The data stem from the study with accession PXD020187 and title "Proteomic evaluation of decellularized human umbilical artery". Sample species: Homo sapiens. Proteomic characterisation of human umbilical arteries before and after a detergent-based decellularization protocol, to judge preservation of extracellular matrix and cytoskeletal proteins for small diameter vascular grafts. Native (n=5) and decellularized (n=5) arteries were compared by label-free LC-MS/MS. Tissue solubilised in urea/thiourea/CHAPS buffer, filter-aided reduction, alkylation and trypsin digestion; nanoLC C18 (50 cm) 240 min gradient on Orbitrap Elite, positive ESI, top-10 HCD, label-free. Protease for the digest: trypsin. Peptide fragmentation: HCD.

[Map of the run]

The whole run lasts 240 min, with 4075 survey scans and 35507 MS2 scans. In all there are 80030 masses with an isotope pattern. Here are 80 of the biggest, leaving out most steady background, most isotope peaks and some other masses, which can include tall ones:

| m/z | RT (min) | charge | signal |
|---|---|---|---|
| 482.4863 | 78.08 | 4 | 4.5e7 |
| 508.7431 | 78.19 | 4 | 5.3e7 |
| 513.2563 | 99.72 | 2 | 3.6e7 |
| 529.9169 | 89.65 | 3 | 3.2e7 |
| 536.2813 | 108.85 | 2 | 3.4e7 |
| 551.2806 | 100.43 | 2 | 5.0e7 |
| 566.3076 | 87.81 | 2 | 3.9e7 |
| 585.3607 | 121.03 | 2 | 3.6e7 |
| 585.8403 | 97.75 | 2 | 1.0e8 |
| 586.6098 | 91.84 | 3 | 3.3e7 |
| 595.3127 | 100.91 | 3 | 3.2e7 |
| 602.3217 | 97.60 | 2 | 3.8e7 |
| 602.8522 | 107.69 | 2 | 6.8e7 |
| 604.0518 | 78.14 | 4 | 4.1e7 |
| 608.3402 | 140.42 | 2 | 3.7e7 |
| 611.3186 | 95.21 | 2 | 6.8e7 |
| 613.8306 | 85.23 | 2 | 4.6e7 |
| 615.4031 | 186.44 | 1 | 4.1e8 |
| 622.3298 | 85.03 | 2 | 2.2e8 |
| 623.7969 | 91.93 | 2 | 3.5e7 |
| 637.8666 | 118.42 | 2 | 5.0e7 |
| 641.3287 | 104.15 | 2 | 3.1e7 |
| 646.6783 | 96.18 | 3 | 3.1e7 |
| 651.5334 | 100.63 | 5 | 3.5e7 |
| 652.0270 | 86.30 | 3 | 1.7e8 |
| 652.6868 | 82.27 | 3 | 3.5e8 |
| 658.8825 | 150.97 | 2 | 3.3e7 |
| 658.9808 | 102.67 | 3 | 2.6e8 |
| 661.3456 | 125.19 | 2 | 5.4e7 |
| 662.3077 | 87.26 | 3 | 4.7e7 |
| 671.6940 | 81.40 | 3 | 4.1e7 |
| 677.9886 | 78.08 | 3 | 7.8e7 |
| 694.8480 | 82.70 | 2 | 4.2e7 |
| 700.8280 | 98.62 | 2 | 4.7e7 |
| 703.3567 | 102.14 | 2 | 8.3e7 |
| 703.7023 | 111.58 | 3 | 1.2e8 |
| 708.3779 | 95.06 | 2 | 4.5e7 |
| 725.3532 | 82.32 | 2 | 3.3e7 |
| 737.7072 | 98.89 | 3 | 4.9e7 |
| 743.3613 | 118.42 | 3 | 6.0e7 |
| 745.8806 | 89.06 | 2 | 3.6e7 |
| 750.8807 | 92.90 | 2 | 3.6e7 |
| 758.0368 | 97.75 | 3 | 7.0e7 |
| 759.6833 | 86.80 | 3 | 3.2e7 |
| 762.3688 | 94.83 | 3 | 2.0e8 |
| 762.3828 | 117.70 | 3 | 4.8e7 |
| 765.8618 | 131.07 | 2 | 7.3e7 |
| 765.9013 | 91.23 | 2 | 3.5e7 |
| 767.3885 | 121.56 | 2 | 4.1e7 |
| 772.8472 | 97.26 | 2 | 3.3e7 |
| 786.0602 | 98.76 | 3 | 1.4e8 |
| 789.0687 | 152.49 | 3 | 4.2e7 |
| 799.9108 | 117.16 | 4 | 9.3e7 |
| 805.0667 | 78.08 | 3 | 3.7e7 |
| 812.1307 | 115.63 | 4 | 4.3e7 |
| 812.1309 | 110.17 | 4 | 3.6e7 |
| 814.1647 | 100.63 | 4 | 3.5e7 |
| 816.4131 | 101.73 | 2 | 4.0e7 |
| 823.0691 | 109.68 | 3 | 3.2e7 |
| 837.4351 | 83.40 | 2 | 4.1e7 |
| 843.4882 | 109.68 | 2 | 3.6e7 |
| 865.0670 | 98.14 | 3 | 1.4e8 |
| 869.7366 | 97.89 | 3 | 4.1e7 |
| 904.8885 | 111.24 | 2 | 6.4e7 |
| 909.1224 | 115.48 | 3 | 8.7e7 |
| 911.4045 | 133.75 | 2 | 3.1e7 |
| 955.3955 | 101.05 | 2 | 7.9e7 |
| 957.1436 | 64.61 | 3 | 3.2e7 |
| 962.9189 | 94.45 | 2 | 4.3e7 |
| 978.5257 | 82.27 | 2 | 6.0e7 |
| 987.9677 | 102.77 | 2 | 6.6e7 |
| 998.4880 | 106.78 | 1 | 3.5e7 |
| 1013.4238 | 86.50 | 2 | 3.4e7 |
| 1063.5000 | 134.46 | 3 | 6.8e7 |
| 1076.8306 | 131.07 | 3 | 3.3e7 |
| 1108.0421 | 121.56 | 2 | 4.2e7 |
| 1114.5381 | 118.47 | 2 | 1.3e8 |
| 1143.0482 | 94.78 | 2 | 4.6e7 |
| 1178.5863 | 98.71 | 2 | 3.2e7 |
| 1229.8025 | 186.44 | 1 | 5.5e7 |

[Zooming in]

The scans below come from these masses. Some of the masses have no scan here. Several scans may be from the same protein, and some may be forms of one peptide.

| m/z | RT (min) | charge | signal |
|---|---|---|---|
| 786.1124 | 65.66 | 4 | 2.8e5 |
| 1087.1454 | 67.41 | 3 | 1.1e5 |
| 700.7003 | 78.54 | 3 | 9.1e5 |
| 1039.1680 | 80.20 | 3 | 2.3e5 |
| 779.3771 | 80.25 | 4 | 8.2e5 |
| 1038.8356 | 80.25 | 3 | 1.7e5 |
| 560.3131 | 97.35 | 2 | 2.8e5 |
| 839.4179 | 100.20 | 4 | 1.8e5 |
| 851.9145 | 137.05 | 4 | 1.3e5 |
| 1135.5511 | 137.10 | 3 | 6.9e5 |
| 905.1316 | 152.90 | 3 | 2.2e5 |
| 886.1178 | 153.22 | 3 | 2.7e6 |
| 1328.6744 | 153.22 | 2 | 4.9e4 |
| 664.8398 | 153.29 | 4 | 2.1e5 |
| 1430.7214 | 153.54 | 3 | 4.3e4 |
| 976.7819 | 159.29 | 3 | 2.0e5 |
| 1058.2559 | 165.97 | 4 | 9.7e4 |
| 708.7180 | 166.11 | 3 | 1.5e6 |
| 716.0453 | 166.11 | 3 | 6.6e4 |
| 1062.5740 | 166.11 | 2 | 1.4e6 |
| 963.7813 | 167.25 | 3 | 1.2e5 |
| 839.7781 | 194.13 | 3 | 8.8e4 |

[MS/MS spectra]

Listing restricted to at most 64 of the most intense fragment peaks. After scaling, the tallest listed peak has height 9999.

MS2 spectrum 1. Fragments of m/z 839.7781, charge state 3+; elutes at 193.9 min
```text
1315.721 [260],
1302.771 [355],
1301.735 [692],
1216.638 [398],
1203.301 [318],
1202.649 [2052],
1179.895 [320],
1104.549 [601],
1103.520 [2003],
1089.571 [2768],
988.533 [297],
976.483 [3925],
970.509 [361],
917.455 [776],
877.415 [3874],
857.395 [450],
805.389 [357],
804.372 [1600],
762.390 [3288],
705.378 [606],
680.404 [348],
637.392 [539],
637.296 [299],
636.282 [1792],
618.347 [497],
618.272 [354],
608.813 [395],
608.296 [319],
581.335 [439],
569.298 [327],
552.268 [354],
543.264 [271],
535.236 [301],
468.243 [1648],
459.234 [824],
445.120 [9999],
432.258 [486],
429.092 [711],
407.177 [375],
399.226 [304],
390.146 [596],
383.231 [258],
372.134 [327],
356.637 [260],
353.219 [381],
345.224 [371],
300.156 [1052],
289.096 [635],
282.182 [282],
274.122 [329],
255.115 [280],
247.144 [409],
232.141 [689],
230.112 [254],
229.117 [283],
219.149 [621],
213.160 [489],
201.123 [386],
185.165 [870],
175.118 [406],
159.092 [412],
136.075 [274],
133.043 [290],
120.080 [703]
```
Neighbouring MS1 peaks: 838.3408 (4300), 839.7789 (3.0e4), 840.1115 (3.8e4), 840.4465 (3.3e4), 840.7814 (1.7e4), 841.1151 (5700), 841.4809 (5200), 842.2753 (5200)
Annotated peaks: 120.080: immonium F | 133.043: immonium C(cam) | 159.092: immonium W | 175.118: y1 | 185.165: int(IV-CO) | 201.123: int(SI) | 213.160: int(IV) | 219.149: a2 | 229.117: int(DI) | 230.112: int(QT) | 232.141: y2 | 247.144: b2 | 274.122: int(SW) | 282.182: int(PAI) | 289.096: int(C[Carbamidomethyl]Q) | 300.156: int(IAD) | 345.224: y3 | 353.219: int(PAIA) | 372.134: int(C[Carbamidomethyl]QT-H2O) | 383.231: int(TPAI) | 390.146: int(C[Carbamidomethyl]QT) | 399.226: int(ADIV) | 407.177: b3 | 432.258: y4 | 468.243: int(PAIAD) | 535.236: b4 | 618.272: b5-H2O | 618.347: y5 | 636.282: b5 | 705.378: y6 | 762.390: y7 | 804.372: b7 | 877.415: y8 | 917.455: b8 | 976.483: y9 | 1089.571: y10 | 1103.520: b10 | 1202.649: y11 | 1301.735: y12
Candidate peptides: {"FVC[Carbamidomethyl]QTPAIADIVILVDGSWSIGR": "99%"}
Source protein: Collagen alpha-1(XIV) chain (COL14A1, Q05707)

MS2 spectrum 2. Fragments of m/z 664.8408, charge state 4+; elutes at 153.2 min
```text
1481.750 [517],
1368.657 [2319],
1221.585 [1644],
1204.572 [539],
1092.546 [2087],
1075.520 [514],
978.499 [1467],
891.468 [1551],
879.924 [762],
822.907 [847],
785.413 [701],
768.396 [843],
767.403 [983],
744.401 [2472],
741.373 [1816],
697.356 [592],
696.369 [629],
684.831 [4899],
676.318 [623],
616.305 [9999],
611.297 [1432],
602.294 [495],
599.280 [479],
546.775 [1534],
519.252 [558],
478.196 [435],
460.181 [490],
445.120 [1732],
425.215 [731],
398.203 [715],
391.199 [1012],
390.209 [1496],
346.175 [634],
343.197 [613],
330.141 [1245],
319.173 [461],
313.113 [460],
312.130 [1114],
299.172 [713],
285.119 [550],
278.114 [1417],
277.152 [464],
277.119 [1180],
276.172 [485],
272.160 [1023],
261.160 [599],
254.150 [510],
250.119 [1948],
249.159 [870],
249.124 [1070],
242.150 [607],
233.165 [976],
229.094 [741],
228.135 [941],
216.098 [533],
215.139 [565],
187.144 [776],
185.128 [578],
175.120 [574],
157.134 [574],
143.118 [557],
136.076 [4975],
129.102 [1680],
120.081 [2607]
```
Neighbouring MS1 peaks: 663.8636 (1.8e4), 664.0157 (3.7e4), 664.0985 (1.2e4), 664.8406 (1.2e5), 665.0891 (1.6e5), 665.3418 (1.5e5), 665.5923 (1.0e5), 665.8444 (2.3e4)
Annotated peaks: 120.081: immonium F | 136.076: immonium Y | 157.134: int(LA-CO) | 175.120: y1 | 185.128: int(LA) | 187.144: int(TL-CO) | 215.139: int(TL) | 216.098: int(NT) | 228.135: int(LN) | 229.094: b3 | 233.165: int(IF-CO) | 242.150: int(GLA) | 249.124: int(FE-CO) | 249.159: int(YI-CO) | 250.119: int(NY-CO) | 254.150: int(LTG-H2O) | 261.160: int(IF) | 272.160: int(LTG) | 276.172: int(FK) | 277.119: int(FE) | 277.152: int(YI) | 278.114: int(NY) | 299.172: int(ALN) | 312.130: b4-H2O | 313.113: b4-NH3 | 319.173: y3 | 330.141: b4 | 343.197: int(TGLA) | 390.209: y4 | 391.199: int(LNY) | 425.215: b5-H2O | 478.196: int(FENS) | 519.252: y5 | 546.775: y10(2+) | 599.280: y6-NH3 | 602.294: y11-H2O(2+) | 611.297: y11(2+) | 616.305: y6 | 676.318: y12-NH3(2+) | 684.831: y12(2+) | 696.369: b8-H2O | 697.356: b8-NH3 | 741.373: y13(2+) | 744.401: y7 | 767.403: b9-H2O | 768.396: b9-NH3 | 785.413: b9 | 822.907: y14(2+) | 879.924: y15(2+) | 891.468: y8 | 978.499: y9 | 1075.520: y10-NH3 | 1092.546: y10 | 1221.585: y11 | 1368.657: y12 | 1481.750: y13
Candidate peptides: {"GGNTLTGLALNYIFENSFKPEAGSR": "99%"}
Source protein: Collagen alpha-1(XIV) chain (COL14A1, Q05707)

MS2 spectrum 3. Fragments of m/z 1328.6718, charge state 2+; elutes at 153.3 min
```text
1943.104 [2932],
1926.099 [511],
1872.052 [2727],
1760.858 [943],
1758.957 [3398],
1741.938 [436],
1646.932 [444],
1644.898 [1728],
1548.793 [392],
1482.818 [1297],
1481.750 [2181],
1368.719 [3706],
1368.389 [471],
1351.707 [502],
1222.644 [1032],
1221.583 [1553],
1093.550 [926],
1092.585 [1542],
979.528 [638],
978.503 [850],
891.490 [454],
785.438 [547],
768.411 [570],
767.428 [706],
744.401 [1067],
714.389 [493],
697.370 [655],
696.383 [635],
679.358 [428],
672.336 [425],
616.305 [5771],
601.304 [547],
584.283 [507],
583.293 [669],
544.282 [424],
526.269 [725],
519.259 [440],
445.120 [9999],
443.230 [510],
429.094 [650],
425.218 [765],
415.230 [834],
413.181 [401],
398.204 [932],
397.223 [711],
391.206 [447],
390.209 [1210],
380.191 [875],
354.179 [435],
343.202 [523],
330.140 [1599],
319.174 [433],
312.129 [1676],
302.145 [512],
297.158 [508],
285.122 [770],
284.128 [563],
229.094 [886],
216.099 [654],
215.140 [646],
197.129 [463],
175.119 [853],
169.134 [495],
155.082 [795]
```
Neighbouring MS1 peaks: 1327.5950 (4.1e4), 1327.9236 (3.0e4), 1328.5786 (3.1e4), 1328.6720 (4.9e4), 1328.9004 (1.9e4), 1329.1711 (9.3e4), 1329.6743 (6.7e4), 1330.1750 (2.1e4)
The same neutral mass as scan 2, at another charge and at about the same time. The peaks in common include scan 2's y3, y4, y5, y6, y7, y9, y11 and y13.
Annotated peaks: 175.119: y1 | 216.099: int(AGS) | 229.094: b3 | 302.145: y3-NH3 | 312.129: b4-H2O | 319.174: y3 | 330.140: b4 | 390.209: y4 | 415.230: a5 | 425.218: b5-H2O | 443.230: b5 | 519.259: y5 | 526.269: b6-H2O | 544.282: b6 | 583.293: b7-H2O | 601.304: b7 | 616.305: y6 | 714.389: b8 | 744.401: y7 | 978.503: y9 | 1221.583: y11 | 1481.750: y13
Candidate peptides: {"GGNTLTGLALNYIFENSFKPEAGSR": "99%"}
Source protein: Collagen alpha-1(XIV) chain (COL14A1, Q05707)

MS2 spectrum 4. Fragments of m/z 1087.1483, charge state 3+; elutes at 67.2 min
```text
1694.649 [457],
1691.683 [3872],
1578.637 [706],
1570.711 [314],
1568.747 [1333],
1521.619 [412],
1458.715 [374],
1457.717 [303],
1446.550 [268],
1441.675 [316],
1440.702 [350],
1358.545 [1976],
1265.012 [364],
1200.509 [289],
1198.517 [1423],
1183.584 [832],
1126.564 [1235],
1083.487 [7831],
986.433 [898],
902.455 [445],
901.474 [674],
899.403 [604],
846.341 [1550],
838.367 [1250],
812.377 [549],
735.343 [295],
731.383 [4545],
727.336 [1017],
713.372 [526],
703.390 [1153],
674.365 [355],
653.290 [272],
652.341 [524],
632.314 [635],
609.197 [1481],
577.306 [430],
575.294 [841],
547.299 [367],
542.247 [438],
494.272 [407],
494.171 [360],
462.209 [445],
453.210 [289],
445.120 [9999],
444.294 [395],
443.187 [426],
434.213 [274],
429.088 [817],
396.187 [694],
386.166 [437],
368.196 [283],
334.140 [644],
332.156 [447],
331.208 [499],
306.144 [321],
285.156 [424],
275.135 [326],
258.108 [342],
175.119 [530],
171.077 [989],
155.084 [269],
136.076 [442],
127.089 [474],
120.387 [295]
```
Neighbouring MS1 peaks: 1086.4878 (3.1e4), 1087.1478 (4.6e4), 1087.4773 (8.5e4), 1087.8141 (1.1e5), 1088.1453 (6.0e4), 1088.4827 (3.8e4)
Annotated peaks: 127.089: a2 | 136.076: immonium Y | 155.084: b2 | 171.077: int(P[Oxidation]G) | 175.119: y1 | 258.108: int(GP[Oxidation]S) | 331.208: y3 | 334.140: int(P[Oxidation]GY) | 386.166: int(QGP[Oxidation]S) | 396.187: int(P[Oxidation]GPQ) | 434.213: a5 | 453.210: int(P[Oxidation]GPQG) | 462.209: b5 | 494.171: int(P[Oxidation]GYC[Carbamidomethyl]) | 494.272: y4 | 542.247: y10(2+) | 547.299: a6 | 575.294: b6 | 577.306: int(P[Oxidation]GHLGV) | 609.197: int(P[Oxidation]GYC[Carbamidomethyl]D) | 632.314: b7 | 652.341: y6 | 703.390: a8 | 713.372: b8-H2O | 731.383: b8 | 812.377: y7 | 846.341: y15(2+) | 899.403: y8 | 986.433: y9 | 1083.487: y10 | 1126.564: b12 | 1183.584: b13 | 1198.517: y11 | 1265.012: y24(2+) | 1358.545: y12 | 1521.619: y13 | 1568.747: b17 | 1578.637: y14 | 1691.683: y15
Candidate peptides: {"GPP[Oxidation]GHLGVP[Oxidation]GPQGP[Oxidation]SGQP[Oxidation]GYC[Carbamidomethyl]DPSSC[Carbamidomethyl]SAYGVR": "55%", "GP[Oxidation]PGHLGVP[Oxidation]GPQGP[Oxidation]SGQP[Oxidation]GYC[Carbamidomethyl]DPSSC[Carbamidomethyl]SAYGVR": "15%"}
Source protein: Collagen alpha-1(XIV) chain (COL14A1, Q05707), if the peptide is right

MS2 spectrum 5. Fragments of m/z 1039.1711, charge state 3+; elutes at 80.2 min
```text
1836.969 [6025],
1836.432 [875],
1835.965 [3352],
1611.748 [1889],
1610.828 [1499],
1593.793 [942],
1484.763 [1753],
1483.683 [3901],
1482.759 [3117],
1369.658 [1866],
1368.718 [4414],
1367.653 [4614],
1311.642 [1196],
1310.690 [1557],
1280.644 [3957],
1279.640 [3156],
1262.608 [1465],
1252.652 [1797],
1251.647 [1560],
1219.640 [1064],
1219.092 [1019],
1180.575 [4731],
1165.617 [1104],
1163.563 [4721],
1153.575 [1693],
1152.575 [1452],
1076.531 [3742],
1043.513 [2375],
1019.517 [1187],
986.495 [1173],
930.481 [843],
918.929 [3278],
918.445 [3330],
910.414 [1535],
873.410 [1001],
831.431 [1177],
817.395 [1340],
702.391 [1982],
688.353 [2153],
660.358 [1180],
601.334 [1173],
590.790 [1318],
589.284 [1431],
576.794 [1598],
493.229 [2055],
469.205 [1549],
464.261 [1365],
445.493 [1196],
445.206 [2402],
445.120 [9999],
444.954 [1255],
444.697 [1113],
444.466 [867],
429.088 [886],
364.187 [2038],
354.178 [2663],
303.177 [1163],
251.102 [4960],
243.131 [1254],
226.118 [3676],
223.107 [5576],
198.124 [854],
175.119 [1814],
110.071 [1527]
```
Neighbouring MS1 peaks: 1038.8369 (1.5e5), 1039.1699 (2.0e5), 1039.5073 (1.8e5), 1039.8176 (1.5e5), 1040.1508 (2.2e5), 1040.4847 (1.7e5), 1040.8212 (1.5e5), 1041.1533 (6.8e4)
Annotated peaks: 110.071: immonium H | 175.119: y1 | 223.107: a2 | 251.102: b2 | 303.177: y2 | 354.178: int(PQQ) | 364.187: b3 | 469.205: int(PQQN[Deamidated]) | 493.229: b4 | 590.790: b11(2+) | 702.391: y6 | 831.431: y7 | 873.410: b8 | 986.495: b9 | 1019.517: y9 | 1043.513: b10 | 1076.531: y10 | 1152.575: a11 | 1153.575: a11 13C | 1163.563: y11 | 1180.575: b11 | 1251.647: a12 | 1252.652: a12 13C | 1279.640: b12 | 1280.644: b12 13C | 1311.642: y25(2+) | 1367.653: y13
Candidate peptides: {"SYIEVSHGLGHVPQQN[Deamidated]GFSGTSETANIQR as its M+1 isotope": "65%", "SYIEVSHGLGHVPQ[Deamidated]QNGFSGTSETANIQR as its M+1 isotope": "15%", "SYIEVSHGLGHVPQQ[Deamidated]NGFSGTSETANIQR as its M+1 isotope": "10%"}
Source protein: Synaptopodin-2 (SYNPO2, Q9UMS6)

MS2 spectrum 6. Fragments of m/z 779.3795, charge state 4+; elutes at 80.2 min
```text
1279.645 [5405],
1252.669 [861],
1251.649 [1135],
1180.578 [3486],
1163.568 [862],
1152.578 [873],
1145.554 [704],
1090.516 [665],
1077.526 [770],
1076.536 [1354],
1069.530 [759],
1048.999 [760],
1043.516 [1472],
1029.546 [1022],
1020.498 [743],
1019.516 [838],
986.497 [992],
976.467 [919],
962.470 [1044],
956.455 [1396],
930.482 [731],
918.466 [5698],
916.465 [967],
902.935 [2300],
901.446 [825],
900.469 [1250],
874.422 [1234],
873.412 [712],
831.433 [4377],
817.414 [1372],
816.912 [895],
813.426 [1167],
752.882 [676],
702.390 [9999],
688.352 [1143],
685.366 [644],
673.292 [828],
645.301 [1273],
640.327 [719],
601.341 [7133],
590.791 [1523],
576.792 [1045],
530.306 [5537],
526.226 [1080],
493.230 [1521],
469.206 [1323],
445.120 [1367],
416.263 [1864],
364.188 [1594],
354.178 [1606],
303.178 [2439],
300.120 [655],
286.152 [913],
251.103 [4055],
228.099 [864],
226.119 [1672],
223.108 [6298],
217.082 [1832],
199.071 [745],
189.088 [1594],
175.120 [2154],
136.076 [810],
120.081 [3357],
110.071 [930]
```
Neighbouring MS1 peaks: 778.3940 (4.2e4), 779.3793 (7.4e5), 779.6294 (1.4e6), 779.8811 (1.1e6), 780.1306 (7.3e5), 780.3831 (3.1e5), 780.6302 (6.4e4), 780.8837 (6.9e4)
Annotated peaks: 110.071: immonium H | 120.081: immonium F | 136.076: immonium Y | 175.120: y1 | 189.088: int(TS) | 199.071: int(SE-H2O) | 217.082: int(SE) | 223.108: a2 | 226.119: int(PQ) | 251.103: b2 | 286.152: y2-NH3 | 303.178: y2 | 354.178: int(PQQ) | 364.188: b3 | 416.263: y3 | 469.206: int(PQQN[Deamidated]) | 493.230: b4 | 526.226: int(PQQN[Deamidated]G) | 530.306: y4 | 590.791: b11(2+) | 601.341: y5 | 640.327: b12(2+) | 673.292: int(PQQN[Deamidated]GF) | 685.366: y6-NH3 | 702.390: y6 | 752.882: b14(2+) | 813.426: y7-H2O | 816.912: b15(2+) | 817.414: b15(2+) 13C | 831.433: y7 | 873.412: b8 | 874.422: b16(2+) | 901.446: y8-NH3 | 902.935: b17(2+) | 918.466: y8 | 976.467: b18(2+) | 986.497: b9 | 1019.516: y9 | 1043.516: b10 | 1076.536: y10 | 1090.516: b21-NH3(2+) | 1145.554: y11-H2O | 1152.578: a11 | 1163.568: y11 | 1180.578: b11 | 1251.649: a12 | 1279.645: b12
Candidate peptides: {"SYIEVSHGLGHVPQQN[Deamidated]GFSGTSETANIQR": "95%"}
Source protein: Synaptopodin-2 (SYNPO2, Q9UMS6)

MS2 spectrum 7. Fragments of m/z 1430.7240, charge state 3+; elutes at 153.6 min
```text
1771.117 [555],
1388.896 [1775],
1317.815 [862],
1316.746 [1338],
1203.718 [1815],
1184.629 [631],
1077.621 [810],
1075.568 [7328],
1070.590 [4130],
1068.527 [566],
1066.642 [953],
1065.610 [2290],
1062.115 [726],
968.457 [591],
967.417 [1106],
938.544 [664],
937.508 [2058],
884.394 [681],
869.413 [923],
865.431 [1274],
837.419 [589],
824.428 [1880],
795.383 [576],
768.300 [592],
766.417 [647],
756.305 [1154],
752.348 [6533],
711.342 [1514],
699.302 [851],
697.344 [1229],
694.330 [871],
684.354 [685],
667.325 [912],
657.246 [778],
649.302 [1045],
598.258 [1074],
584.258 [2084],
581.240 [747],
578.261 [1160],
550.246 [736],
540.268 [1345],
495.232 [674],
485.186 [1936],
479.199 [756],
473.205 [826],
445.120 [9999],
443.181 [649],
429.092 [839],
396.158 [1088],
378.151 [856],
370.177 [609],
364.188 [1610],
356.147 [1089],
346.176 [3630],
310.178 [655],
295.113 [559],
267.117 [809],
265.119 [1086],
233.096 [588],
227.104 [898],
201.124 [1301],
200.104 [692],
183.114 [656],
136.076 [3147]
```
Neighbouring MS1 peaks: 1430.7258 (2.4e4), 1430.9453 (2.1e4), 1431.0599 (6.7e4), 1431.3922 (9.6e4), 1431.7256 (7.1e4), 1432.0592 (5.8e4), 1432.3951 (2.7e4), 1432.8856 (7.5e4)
Annotated peaks: 136.076: immonium Y | 183.114: b2-H2O | 200.104: int(AQ) | 201.124: b2 | 227.104: int(PE) | 233.096: int(MT) | 265.119: int(TY) | 267.117: int(YM-CO) | 295.113: int(YM) | 310.178: y2 | 346.176: b3-H2O | 356.147: int(PEE) | 364.188: b3 | 378.151: int(TYM-H2O) | 396.158: int(TYM) | 443.181: int(PDTE) | 485.186: int(PEEE) | 495.232: b4 | 540.268: y4 | 578.261: b5-H2O | 584.258: int(PEEEV) | 598.258: int(PGSQNN) | 649.302: b6-H2O | 667.325: b6 | 697.344: int(PEEEVI) | 752.348: y6 | 795.383: b7 | 865.431: y7 | 967.417: b9 | 1070.590: y19(2+) | 1075.568: y9 | 1316.746: y11
Candidate peptides: {"VTYMTAQGDPEEEVIGTVMVPGSQNNLLLKPLLPDTEYK": "90%"}
Source protein: Collagen alpha-1(XIV) chain (COL14A1, Q05707)

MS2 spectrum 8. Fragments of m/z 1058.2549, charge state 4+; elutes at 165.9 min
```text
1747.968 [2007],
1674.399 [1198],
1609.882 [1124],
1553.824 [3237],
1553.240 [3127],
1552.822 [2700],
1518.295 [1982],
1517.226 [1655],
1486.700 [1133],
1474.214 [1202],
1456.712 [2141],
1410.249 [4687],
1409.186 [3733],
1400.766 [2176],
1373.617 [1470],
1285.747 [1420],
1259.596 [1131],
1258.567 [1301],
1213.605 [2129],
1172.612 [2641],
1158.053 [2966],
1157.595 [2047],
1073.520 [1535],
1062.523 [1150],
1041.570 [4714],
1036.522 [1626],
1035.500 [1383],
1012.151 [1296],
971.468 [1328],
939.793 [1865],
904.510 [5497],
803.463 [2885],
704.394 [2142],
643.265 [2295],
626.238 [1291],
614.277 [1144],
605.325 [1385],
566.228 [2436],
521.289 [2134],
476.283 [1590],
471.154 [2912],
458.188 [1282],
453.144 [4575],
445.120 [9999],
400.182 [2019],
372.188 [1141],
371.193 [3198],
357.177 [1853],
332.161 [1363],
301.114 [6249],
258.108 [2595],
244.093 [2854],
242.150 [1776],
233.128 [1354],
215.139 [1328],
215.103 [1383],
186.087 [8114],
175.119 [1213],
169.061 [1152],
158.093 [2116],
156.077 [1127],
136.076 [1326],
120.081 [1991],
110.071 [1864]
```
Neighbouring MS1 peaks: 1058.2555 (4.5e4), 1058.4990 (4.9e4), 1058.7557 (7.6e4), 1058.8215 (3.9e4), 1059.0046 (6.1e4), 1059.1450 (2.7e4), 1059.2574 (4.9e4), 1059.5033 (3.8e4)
Annotated peaks: 110.071: immonium H | 120.081: immonium F | 136.076: immonium Y | 158.093: a2 | 169.061: b2-NH3 | 175.119: y1 | 186.087: b2 | 215.103: int(DV) | 215.139: int(LT) | 242.150: int(LQ) | 244.093: int(NE) | 258.108: int(QE) | 301.114: b3 | 357.177: int(NEL) | 371.193: int(ELQ) | 372.188: a4 | 400.182: b4 | 458.188: int(DVNE) | 476.283: y4 | 521.289: y9(2+) | 605.325: y5 | 626.238: b6-NH3 | 643.265: b6 | 704.394: y6 | 803.463: y7 | 904.510: y8 | 939.793: y24(3+) | 1035.500: y27(3+) | 1041.570: y9 | 1062.523: y18(2+) | 1172.612: y10 | 1409.186: y24(2+) | 1517.226: y26(2+)
Candidate peptides: {"NADVNELQEIASEPDSTH[Carbamidomethyl]VYNVAEFDLMHTVVESLTR": "30%"}
Source protein: Collagen alpha-1(XIV) chain (COL14A1, Q05707), if the peptide is right

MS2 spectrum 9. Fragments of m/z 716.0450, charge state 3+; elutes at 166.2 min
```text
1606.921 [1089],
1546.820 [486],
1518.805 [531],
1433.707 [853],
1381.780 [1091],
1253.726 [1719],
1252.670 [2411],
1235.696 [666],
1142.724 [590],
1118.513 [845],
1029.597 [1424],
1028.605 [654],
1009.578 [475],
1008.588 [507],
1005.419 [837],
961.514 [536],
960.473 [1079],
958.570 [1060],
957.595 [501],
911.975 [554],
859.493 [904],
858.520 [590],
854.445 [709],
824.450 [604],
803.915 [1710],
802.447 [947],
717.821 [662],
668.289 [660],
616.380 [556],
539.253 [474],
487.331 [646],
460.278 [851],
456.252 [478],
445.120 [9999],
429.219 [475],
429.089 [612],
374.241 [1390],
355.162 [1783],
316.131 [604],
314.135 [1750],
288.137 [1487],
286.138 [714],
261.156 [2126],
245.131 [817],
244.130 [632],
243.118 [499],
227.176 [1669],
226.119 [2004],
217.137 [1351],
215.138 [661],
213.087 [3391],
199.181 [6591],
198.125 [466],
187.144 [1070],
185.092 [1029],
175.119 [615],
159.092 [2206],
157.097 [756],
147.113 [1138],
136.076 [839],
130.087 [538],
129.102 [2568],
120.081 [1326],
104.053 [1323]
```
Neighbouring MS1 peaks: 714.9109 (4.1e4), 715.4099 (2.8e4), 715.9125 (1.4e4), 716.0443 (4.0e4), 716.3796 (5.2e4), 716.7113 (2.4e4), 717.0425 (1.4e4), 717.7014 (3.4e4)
Annotated peaks: 120.081: immonium F | 129.102: y1-H2O | 130.087: y1-NH3 | 147.113: y1 | 159.092: immonium W | 199.181: a2 | 227.176: b2 | 244.130: y2-NH3 | 261.156: y2 | 314.135: int(PDT) | 355.162: int(PQE) | 374.241: y3 | 487.331: y4 | 668.289: int(PDTPQE) | 803.915: y13(2+) | 854.445: y14(2+) | 960.473: y16(2+) | 1252.670: y10
Candidate peptides: {"ILPDTPQEPFALWEILNK with a sodium ion in place of a proton (+21.982 Da) (unlocalised)": "40%"}
Source protein: Collagen alpha-1(XIV) chain (COL14A1, Q05707), if the peptide is right

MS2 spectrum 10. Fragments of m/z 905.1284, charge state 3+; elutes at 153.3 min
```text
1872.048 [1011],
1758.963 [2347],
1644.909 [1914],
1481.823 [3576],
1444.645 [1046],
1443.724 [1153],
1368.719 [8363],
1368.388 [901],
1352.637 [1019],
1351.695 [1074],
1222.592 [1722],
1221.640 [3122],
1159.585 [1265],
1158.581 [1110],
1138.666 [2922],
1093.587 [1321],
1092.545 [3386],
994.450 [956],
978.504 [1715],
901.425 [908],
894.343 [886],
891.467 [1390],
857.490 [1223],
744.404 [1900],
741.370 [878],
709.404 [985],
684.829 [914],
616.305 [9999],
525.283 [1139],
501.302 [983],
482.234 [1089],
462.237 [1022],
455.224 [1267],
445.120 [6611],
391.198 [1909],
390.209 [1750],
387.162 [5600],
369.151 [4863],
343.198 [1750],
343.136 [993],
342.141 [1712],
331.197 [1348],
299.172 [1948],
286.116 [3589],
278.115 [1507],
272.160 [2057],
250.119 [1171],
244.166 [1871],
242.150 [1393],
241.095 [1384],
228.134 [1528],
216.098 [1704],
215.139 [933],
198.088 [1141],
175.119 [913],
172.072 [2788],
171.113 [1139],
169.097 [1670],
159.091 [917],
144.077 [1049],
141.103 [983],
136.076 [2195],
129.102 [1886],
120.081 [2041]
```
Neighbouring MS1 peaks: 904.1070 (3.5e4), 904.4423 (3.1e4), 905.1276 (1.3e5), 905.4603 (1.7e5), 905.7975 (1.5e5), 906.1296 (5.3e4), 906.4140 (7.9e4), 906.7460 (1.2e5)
Relative to scan 2, the neutral mass is about 57.03 Da heavier. Recurring here: that scan's y4, y6, y7, y8, y9, y10, y12(2+) and y13(2+). Moved by the same mass: scan 2's b3 to 286.116, b4 to 387.162.
Annotated peaks: 120.081: immonium F | 136.076: immonium Y | 144.077: a2 | 172.072: b2 | 175.119: y1 | 198.088: int(AGS-H2O) | 216.098: int(AGS) | 242.150: int(GLA) | 272.160: int(LTG) | 286.116: b3 | 299.172: int(ALN) | 343.198: int(TGLA) | 369.151: b4-H2O | 387.162: b4 | 390.209: y4 | 391.198: int(LNY) | 462.237: int(ALNY) | 482.234: b5-H2O | 616.305: y6 | 684.829: y12(2+) | 741.370: y13(2+) | 744.404: y7 | 891.467: y8 | 978.504: y9 | 1092.545: y10
Candidate peptides: {"[Carbamidomethyl]-GGNTLTGLALNYIFENSFKPEAGSR": "75%"}
Source protein: Collagen alpha-1(XIV) chain (COL14A1, Q05707), if the peptide is right

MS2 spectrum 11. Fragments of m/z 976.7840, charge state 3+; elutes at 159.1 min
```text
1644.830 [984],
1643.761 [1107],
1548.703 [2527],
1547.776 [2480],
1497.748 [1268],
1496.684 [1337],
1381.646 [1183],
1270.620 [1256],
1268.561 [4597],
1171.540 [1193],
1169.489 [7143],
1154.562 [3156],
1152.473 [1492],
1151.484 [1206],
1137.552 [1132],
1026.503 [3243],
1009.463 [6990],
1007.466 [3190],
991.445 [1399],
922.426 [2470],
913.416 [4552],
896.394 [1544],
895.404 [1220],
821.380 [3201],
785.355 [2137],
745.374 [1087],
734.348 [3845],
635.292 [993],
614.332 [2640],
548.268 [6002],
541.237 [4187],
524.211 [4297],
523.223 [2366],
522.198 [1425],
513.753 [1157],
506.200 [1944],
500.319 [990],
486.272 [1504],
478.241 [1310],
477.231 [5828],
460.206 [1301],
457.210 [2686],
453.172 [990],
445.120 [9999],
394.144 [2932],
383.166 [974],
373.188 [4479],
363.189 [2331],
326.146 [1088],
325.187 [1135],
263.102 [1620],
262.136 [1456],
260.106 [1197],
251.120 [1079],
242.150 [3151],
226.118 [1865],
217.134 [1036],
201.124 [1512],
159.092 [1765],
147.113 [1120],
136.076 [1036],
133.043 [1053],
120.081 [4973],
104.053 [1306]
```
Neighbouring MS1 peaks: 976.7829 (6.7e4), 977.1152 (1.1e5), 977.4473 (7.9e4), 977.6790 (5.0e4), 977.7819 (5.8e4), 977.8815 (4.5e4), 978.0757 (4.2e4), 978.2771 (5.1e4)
Annotated peaks: 104.053: immonium M | 120.081: immonium F | 133.043: immonium C(cam) | 147.113: y1 | 159.092: immonium W | 242.150: int(QL) | 260.106: int(QM) | 263.102: int(FD) | 326.146: int(PGGN) | 363.189: y3 | 373.188: int(PFQ) | 383.166: b5 | 394.144: int(MFD) | 453.172: b6-NH3 | 460.206: y4-NH3 | 477.231: y4 | 486.272: int(PFQL) | 523.223: b7-H2O | 524.211: b7-NH3 | 541.237: b7 | 548.268: y5 | 614.332: int(PFQLQ) | 734.348: y6 | 745.374: int(PFQLQM) | 785.355: b9 | 821.380: y7 | 895.404: b10-H2O | 896.394: b10-NH3 | 913.416: b10 | 922.426: y8 | 991.445: y9-H2O | 1009.463: y9 | 1026.503: b11 | 1151.484: y10-H2O | 1152.473: y10-NH3 | 1154.562: b12 | 1169.489: y10 | 1268.561: y11 | 1381.646: y12 | 1496.684: y13
Candidate peptides: {"GPGGNSAPFQLQMFDIVC[Carbamidomethyl]STSWANTDK": "99%"}
Source protein: Collagen alpha-1(XIV) chain (COL14A1, Q05707)

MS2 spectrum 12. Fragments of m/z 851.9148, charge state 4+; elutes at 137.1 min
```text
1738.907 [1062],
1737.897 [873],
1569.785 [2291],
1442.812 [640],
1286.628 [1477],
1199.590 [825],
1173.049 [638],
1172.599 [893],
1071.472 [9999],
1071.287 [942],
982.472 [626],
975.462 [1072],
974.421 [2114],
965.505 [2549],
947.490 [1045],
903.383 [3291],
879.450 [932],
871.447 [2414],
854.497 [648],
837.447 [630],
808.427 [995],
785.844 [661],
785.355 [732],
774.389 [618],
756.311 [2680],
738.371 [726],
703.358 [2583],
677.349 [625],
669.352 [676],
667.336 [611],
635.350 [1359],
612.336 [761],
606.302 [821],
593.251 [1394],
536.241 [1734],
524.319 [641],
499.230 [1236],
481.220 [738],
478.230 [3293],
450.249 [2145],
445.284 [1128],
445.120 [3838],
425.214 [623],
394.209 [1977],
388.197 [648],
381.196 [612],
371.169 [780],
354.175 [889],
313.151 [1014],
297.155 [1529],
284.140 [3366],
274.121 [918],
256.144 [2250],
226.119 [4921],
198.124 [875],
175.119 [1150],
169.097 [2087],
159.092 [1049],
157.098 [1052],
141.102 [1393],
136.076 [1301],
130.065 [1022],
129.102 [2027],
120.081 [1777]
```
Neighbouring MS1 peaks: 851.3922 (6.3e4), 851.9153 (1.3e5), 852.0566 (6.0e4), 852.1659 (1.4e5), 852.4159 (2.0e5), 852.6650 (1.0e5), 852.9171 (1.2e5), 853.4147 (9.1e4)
Annotated peaks: 120.081: immonium F | 129.102: a2 | 136.076: immonium Y | 141.102: int(PA-CO) | 157.098: b2 | 159.092: immonium W | 169.097: int(PA) | 175.119: y1 | 226.119: b3-H2O | 256.144: int(PW-CO) | 274.121: int(WS) | 284.140: int(PW) | 297.155: int(PAQ) | 313.151: b4-H2O | 354.175: int(GPAQ) | 371.169: int(PWS) | 394.209: int(PAQP) | 478.230: y4 | 499.230: int(PWSQ) | 536.241: y9(2+) | 593.251: y5 | 606.302: int(PPWPQ) | 612.336: b7 | 669.352: b8 | 703.358: int(PPPWPQ) | 756.311: y6 | 785.355: y13(2+) | 837.447: b10 | 903.383: y7 | 947.490: b11-H2O | 965.505: b11 | 974.421: y8 | 1071.472: y9
Candidate peptides: {"GVSSPIAGPAQPPPWPQPAPWSQPAFYDSSER": "90%"}
Source protein: Synaptopodin-2 (SYNPO2, Q9UMS6)

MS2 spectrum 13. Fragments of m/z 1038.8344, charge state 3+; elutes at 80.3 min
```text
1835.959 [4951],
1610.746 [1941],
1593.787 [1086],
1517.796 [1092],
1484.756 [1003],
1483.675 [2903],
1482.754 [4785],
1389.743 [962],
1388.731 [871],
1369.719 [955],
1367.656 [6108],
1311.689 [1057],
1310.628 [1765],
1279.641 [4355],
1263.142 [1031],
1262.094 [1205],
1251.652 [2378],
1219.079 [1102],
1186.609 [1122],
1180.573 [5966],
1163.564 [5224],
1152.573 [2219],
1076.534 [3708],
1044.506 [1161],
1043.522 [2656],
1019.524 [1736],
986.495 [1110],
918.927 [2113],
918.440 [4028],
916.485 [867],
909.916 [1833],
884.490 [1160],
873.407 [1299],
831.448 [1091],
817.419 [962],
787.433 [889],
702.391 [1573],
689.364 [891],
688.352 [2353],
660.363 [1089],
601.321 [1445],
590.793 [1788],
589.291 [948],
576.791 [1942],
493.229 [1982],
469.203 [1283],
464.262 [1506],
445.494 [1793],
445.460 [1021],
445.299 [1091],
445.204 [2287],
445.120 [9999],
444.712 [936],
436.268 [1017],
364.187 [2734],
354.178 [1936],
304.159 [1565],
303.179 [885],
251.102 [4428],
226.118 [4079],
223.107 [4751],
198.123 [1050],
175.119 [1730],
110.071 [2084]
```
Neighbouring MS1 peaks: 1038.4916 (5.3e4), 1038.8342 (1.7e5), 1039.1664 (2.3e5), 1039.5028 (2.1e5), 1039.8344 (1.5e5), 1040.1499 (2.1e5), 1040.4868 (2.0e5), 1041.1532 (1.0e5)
The same neutral mass as scan 6, at another charge and at about the same time. The peaks in common include that scan's b11(2+), b12, y1, y2, y6, y9, y10 and y11.
Annotated peaks: 110.071: immonium H | 175.119: y1 | 198.123: int(PQ-CO) | 223.107: a2 | 226.118: int(PQ) | 251.102: b2 | 303.179: y2 | 354.178: int(PQQ) | 364.187: b3 | 469.203: int(PQQN[Deamidated]) | 493.229: b4 | 590.793: b11(2+) | 702.391: y6 | 873.407: b8 | 909.916: y17-NH3(2+) | 918.440: y17(2+) | 986.495: b9 | 1019.524: y9 | 1043.522: b10 | 1076.534: y10 | 1152.573: a11 | 1163.564: y11 | 1180.573: b11 | 1251.652: a12 | 1262.094: y24(2+) | 1279.641: b12 | 1310.628: y12 | 1367.656: y13 | 1610.746: y15
Candidate peptides: {"SYIEVSHGLGHVPQQN[Deamidated]GFSGTSETANIQR": "95%"}
Source protein: Synaptopodin-2 (SYNPO2, Q9UMS6)

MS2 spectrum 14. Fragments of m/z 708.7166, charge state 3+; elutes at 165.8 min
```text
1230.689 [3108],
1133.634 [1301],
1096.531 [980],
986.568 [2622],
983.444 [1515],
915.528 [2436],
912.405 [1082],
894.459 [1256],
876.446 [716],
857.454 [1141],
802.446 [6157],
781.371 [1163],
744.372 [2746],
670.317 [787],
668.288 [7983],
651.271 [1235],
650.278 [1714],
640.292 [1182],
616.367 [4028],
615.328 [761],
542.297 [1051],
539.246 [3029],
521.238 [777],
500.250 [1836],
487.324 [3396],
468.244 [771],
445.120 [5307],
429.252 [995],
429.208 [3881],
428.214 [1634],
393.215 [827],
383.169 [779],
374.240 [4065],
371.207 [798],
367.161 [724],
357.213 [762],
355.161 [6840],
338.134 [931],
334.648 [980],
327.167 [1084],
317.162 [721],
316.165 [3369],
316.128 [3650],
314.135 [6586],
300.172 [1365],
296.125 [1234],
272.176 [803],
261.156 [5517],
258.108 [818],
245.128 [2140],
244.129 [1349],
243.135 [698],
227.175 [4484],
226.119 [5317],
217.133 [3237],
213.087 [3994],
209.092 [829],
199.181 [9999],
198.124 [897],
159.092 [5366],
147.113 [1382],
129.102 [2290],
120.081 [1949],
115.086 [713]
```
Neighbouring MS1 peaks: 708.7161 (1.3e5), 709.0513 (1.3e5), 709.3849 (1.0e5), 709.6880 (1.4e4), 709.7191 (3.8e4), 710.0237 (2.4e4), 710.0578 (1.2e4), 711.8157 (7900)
Annotated peaks: 120.081: immonium F | 129.102: y1-H2O | 147.113: y1 | 159.092: immonium W | 198.124: int(PQ-CO) | 199.181: a2 | 213.087: int(PD) | 217.133: int(PF-CO) | 226.119: int(PQ) | 227.175: b2 | 243.135: int(EI) | 244.129: y2-NH3 | 245.128: int(PF) | 258.108: int(QE) | 261.156: y2 | 296.125: int(PDT-H2O) | 300.172: y5-NH3(2+) | 314.135: int(PDT) | 316.128: int(WE) | 316.165: int(PFA) | 327.167: int(TPQ) | 355.161: int(PQE) | 357.213: y3-NH3 | 371.207: int(ALW) | 374.240: y3 | 393.215: y6-NH3(2+) | 429.252: int(PFAL) | 487.324: y4 | 500.250: int(ALWE) | 539.246: int(PDTPQ) | 542.297: int(LWEI) | 615.328: int(PFALW) | 616.367: y5 | 668.288: int(PDTPQE) | 670.317: int(PQEPFA) | 744.372: int(PFALWE) | 802.446: y6 | 876.446: b8-H2O | 894.459: b8 | 915.528: y7 | 986.568: y8 | 1133.634: y9 | 1230.689: y10
Candidate peptides: {"ILPDTPQEPFALWEILNK": "99%"}
Source protein: Collagen alpha-1(XIV) chain (COL14A1, Q05707)

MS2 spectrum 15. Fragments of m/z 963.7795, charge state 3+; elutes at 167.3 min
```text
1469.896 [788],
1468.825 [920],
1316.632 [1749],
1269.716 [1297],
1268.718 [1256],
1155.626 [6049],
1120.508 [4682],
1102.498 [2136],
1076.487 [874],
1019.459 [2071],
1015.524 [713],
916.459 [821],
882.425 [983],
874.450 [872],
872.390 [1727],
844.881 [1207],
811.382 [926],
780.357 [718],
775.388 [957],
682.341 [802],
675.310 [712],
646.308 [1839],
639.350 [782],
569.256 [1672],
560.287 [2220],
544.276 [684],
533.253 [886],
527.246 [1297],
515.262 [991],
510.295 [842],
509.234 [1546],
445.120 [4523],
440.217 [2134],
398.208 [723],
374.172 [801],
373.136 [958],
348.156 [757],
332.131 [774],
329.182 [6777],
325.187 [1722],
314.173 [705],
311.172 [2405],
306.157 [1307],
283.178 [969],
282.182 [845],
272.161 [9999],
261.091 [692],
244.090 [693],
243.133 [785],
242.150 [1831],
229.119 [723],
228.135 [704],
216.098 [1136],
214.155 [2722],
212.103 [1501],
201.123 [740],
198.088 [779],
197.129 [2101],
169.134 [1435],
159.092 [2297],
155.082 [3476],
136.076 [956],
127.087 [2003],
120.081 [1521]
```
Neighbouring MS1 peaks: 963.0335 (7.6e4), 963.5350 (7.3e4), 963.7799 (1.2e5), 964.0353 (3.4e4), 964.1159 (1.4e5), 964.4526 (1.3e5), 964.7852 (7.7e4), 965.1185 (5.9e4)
Annotated peaks: 120.081: immonium F | 159.092: immonium W | 212.103: int(GPG) | 272.161: y3 | 306.157: b3 | 311.172: y4-H2O | 314.173: int(LEA) | 325.187: int(PVQ) | 329.182: y4 | 373.136: int(QDE) | 374.172: int(PEF) | 440.217: int(PVQD) | 515.262: y5 | 569.256: int(PVQDE) | 682.341: int(PVQDEL) | 780.357: b14(2+) | 844.881: b15(2+) | 872.390: b8 | 1019.459: b9 | 1102.498: b10-H2O | 1120.508: b10 | 1316.632: b12
Candidate peptides: {"APHPDQPEFTPVQDELEAMELWGPGV": "90%"}
Source protein: Collagen alpha-1(XIV) chain (COL14A1, Q05707)
Apparently also in the isolation window: QLSQSLLPAIVELAEDAK, 2+, precursor 963.03. Ions: 242.150: b2 | 544.276: b5 | 775.388: y7 | 874.450: y8 | 1155.626: y11 | 1268.718: y12 | 1468.825: y14

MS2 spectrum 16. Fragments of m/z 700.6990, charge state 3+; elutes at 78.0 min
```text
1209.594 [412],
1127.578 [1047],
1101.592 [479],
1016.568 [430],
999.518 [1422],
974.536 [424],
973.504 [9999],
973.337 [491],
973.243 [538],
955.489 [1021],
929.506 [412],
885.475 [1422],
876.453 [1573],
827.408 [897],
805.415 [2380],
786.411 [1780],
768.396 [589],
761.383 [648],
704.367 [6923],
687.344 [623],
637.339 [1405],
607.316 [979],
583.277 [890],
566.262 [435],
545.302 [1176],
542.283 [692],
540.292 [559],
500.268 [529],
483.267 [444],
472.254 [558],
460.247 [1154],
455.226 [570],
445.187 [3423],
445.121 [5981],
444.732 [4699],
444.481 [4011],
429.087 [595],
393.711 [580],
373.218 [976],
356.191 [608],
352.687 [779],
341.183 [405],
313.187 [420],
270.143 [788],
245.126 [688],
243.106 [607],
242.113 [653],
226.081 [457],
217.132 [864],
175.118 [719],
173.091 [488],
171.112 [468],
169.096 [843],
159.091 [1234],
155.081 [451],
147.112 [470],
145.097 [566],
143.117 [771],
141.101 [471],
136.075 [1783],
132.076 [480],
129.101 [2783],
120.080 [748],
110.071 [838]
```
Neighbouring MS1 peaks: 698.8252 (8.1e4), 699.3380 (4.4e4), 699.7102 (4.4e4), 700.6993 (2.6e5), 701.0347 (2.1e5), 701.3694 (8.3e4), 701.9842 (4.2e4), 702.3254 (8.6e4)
Annotated peaks: 120.080: immonium F | 141.101: int(PA-CO) | 145.097: a2 | 155.081: b2-H2O | 169.096: int(PA) | 173.091: b2 | 175.118: y1 | 217.132: int(PF-CO) | 242.113: int(PGS) | 243.106: int(NQ) | 245.126: int(PF) | 270.143: int(PAT) | 341.183: b7-H2O(2+) | 352.687: y6(2+) | 356.191: y3-NH3 | 373.218: y3 | 393.711: b8(2+) | 460.247: y4 | 500.268: b10(2+) | 542.283: y10-H2O(2+) | 545.302: b5 | 583.277: int(PGSVNQ) | 607.316: y5 | 687.344: y6-NH3 | 704.367: y6 | 768.396: b8-H2O | 786.411: b8 | 805.415: y7 | 876.453: y8 | 885.475: b9 | 955.489: y9-H2O | 973.504: y9 | 999.518: b10 | 1127.578: b11
Candidate peptides: {"TAKPFPGSVNQPATPFSPTR": "99%"}
Source protein: Synaptopodin-2 (SYNPO2, Q9UMS6)

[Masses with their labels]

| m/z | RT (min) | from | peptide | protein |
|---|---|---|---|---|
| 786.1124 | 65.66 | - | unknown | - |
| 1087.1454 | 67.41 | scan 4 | GPP[Oxidation]GHLGVP[Oxidation]GPQGP[Oxidation]SGQP[Oxidation]GYC[Carbamidomethyl]DPSSC[Carbamidomethyl]SAYGVR (uncertain) | COL14A1, if the peptide is right |
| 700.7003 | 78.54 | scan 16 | TAKPFPGSVNQPATPFSPTR | SYNPO2 |
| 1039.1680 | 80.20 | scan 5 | SYIEVSHGLGHVPQQN[Deamidated]GFSGTSETANIQR as its M+1 isotope (uncertain) | SYNPO2 |
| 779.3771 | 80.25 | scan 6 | SYIEVSHGLGHVPQQN[Deamidated]GFSGTSETANIQR | SYNPO2 |
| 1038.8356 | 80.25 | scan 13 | SYIEVSHGLGHVPQQN[Deamidated]GFSGTSETANIQR | SYNPO2 |
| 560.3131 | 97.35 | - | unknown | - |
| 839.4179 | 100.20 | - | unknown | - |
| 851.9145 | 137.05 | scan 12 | GVSSPIAGPAQPPPWPQPAPWSQPAFYDSSER | SYNPO2 |
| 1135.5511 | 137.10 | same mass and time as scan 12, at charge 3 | GVSSPIAGPAQPPPWPQPAPWSQPAFYDSSER | SYNPO2 |
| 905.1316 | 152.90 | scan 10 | [Carbamidomethyl]-GGNTLTGLALNYIFENSFKPEAGSR (uncertain) | COL14A1, if the peptide is right |
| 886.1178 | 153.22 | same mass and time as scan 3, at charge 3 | GGNTLTGLALNYIFENSFKPEAGSR | COL14A1 |
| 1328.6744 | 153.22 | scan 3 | GGNTLTGLALNYIFENSFKPEAGSR | COL14A1 |
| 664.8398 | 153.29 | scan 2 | GGNTLTGLALNYIFENSFKPEAGSR | COL14A1 |
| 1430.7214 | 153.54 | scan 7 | VTYMTAQGDPEEEVIGTVMVPGSQNNLLLKPLLPDTEYK | COL14A1 |
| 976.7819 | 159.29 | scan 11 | GPGGNSAPFQLQMFDIVC[Carbamidomethyl]STSWANTDK | COL14A1 |
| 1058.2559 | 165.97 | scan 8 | NADVNELQEIASEPDSTH[Carbamidomethyl]VYNVAEFDLMHTVVESLTR (only a guess) | COL14A1, if the peptide is right |
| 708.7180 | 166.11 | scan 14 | ILPDTPQEPFALWEILNK | COL14A1 |
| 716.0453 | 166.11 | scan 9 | ILPDTPQEPFALWEILNK with a sodium ion in place of a proton (+21.982 Da) (unlocalised) (only a guess) | COL14A1, if the peptide is right |
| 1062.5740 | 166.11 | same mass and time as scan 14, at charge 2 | ILPDTPQEPFALWEILNK | COL14A1 |
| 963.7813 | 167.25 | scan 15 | APHPDQPEFTPVQDELEAMELWGPGV | COL14A1 |
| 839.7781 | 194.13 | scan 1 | FVC[Carbamidomethyl]QTPAIADIVILVDGSWSIGR | COL14A1 |

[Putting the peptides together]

- Scans 1, 2, 3, 7, 11, 14 and 15: 6 peptides of Collagen alpha-1(XIV) chain (COL14A1, Q05707). These scans cover residues 149-171, 232-256, 767-805, 1294-1311, 1405-1431 and 1771-1796 of its 1796 residues. Scans 4, 8, 9 and 10 may belong here too.
- Scans 5, 6, 12, 13 and 16: 3 peptides of Synaptopodin-2 (SYNPO2, Q9UMS6). These scans cover residues 553-581, 588-607 and 635-666 of its 1093 residues.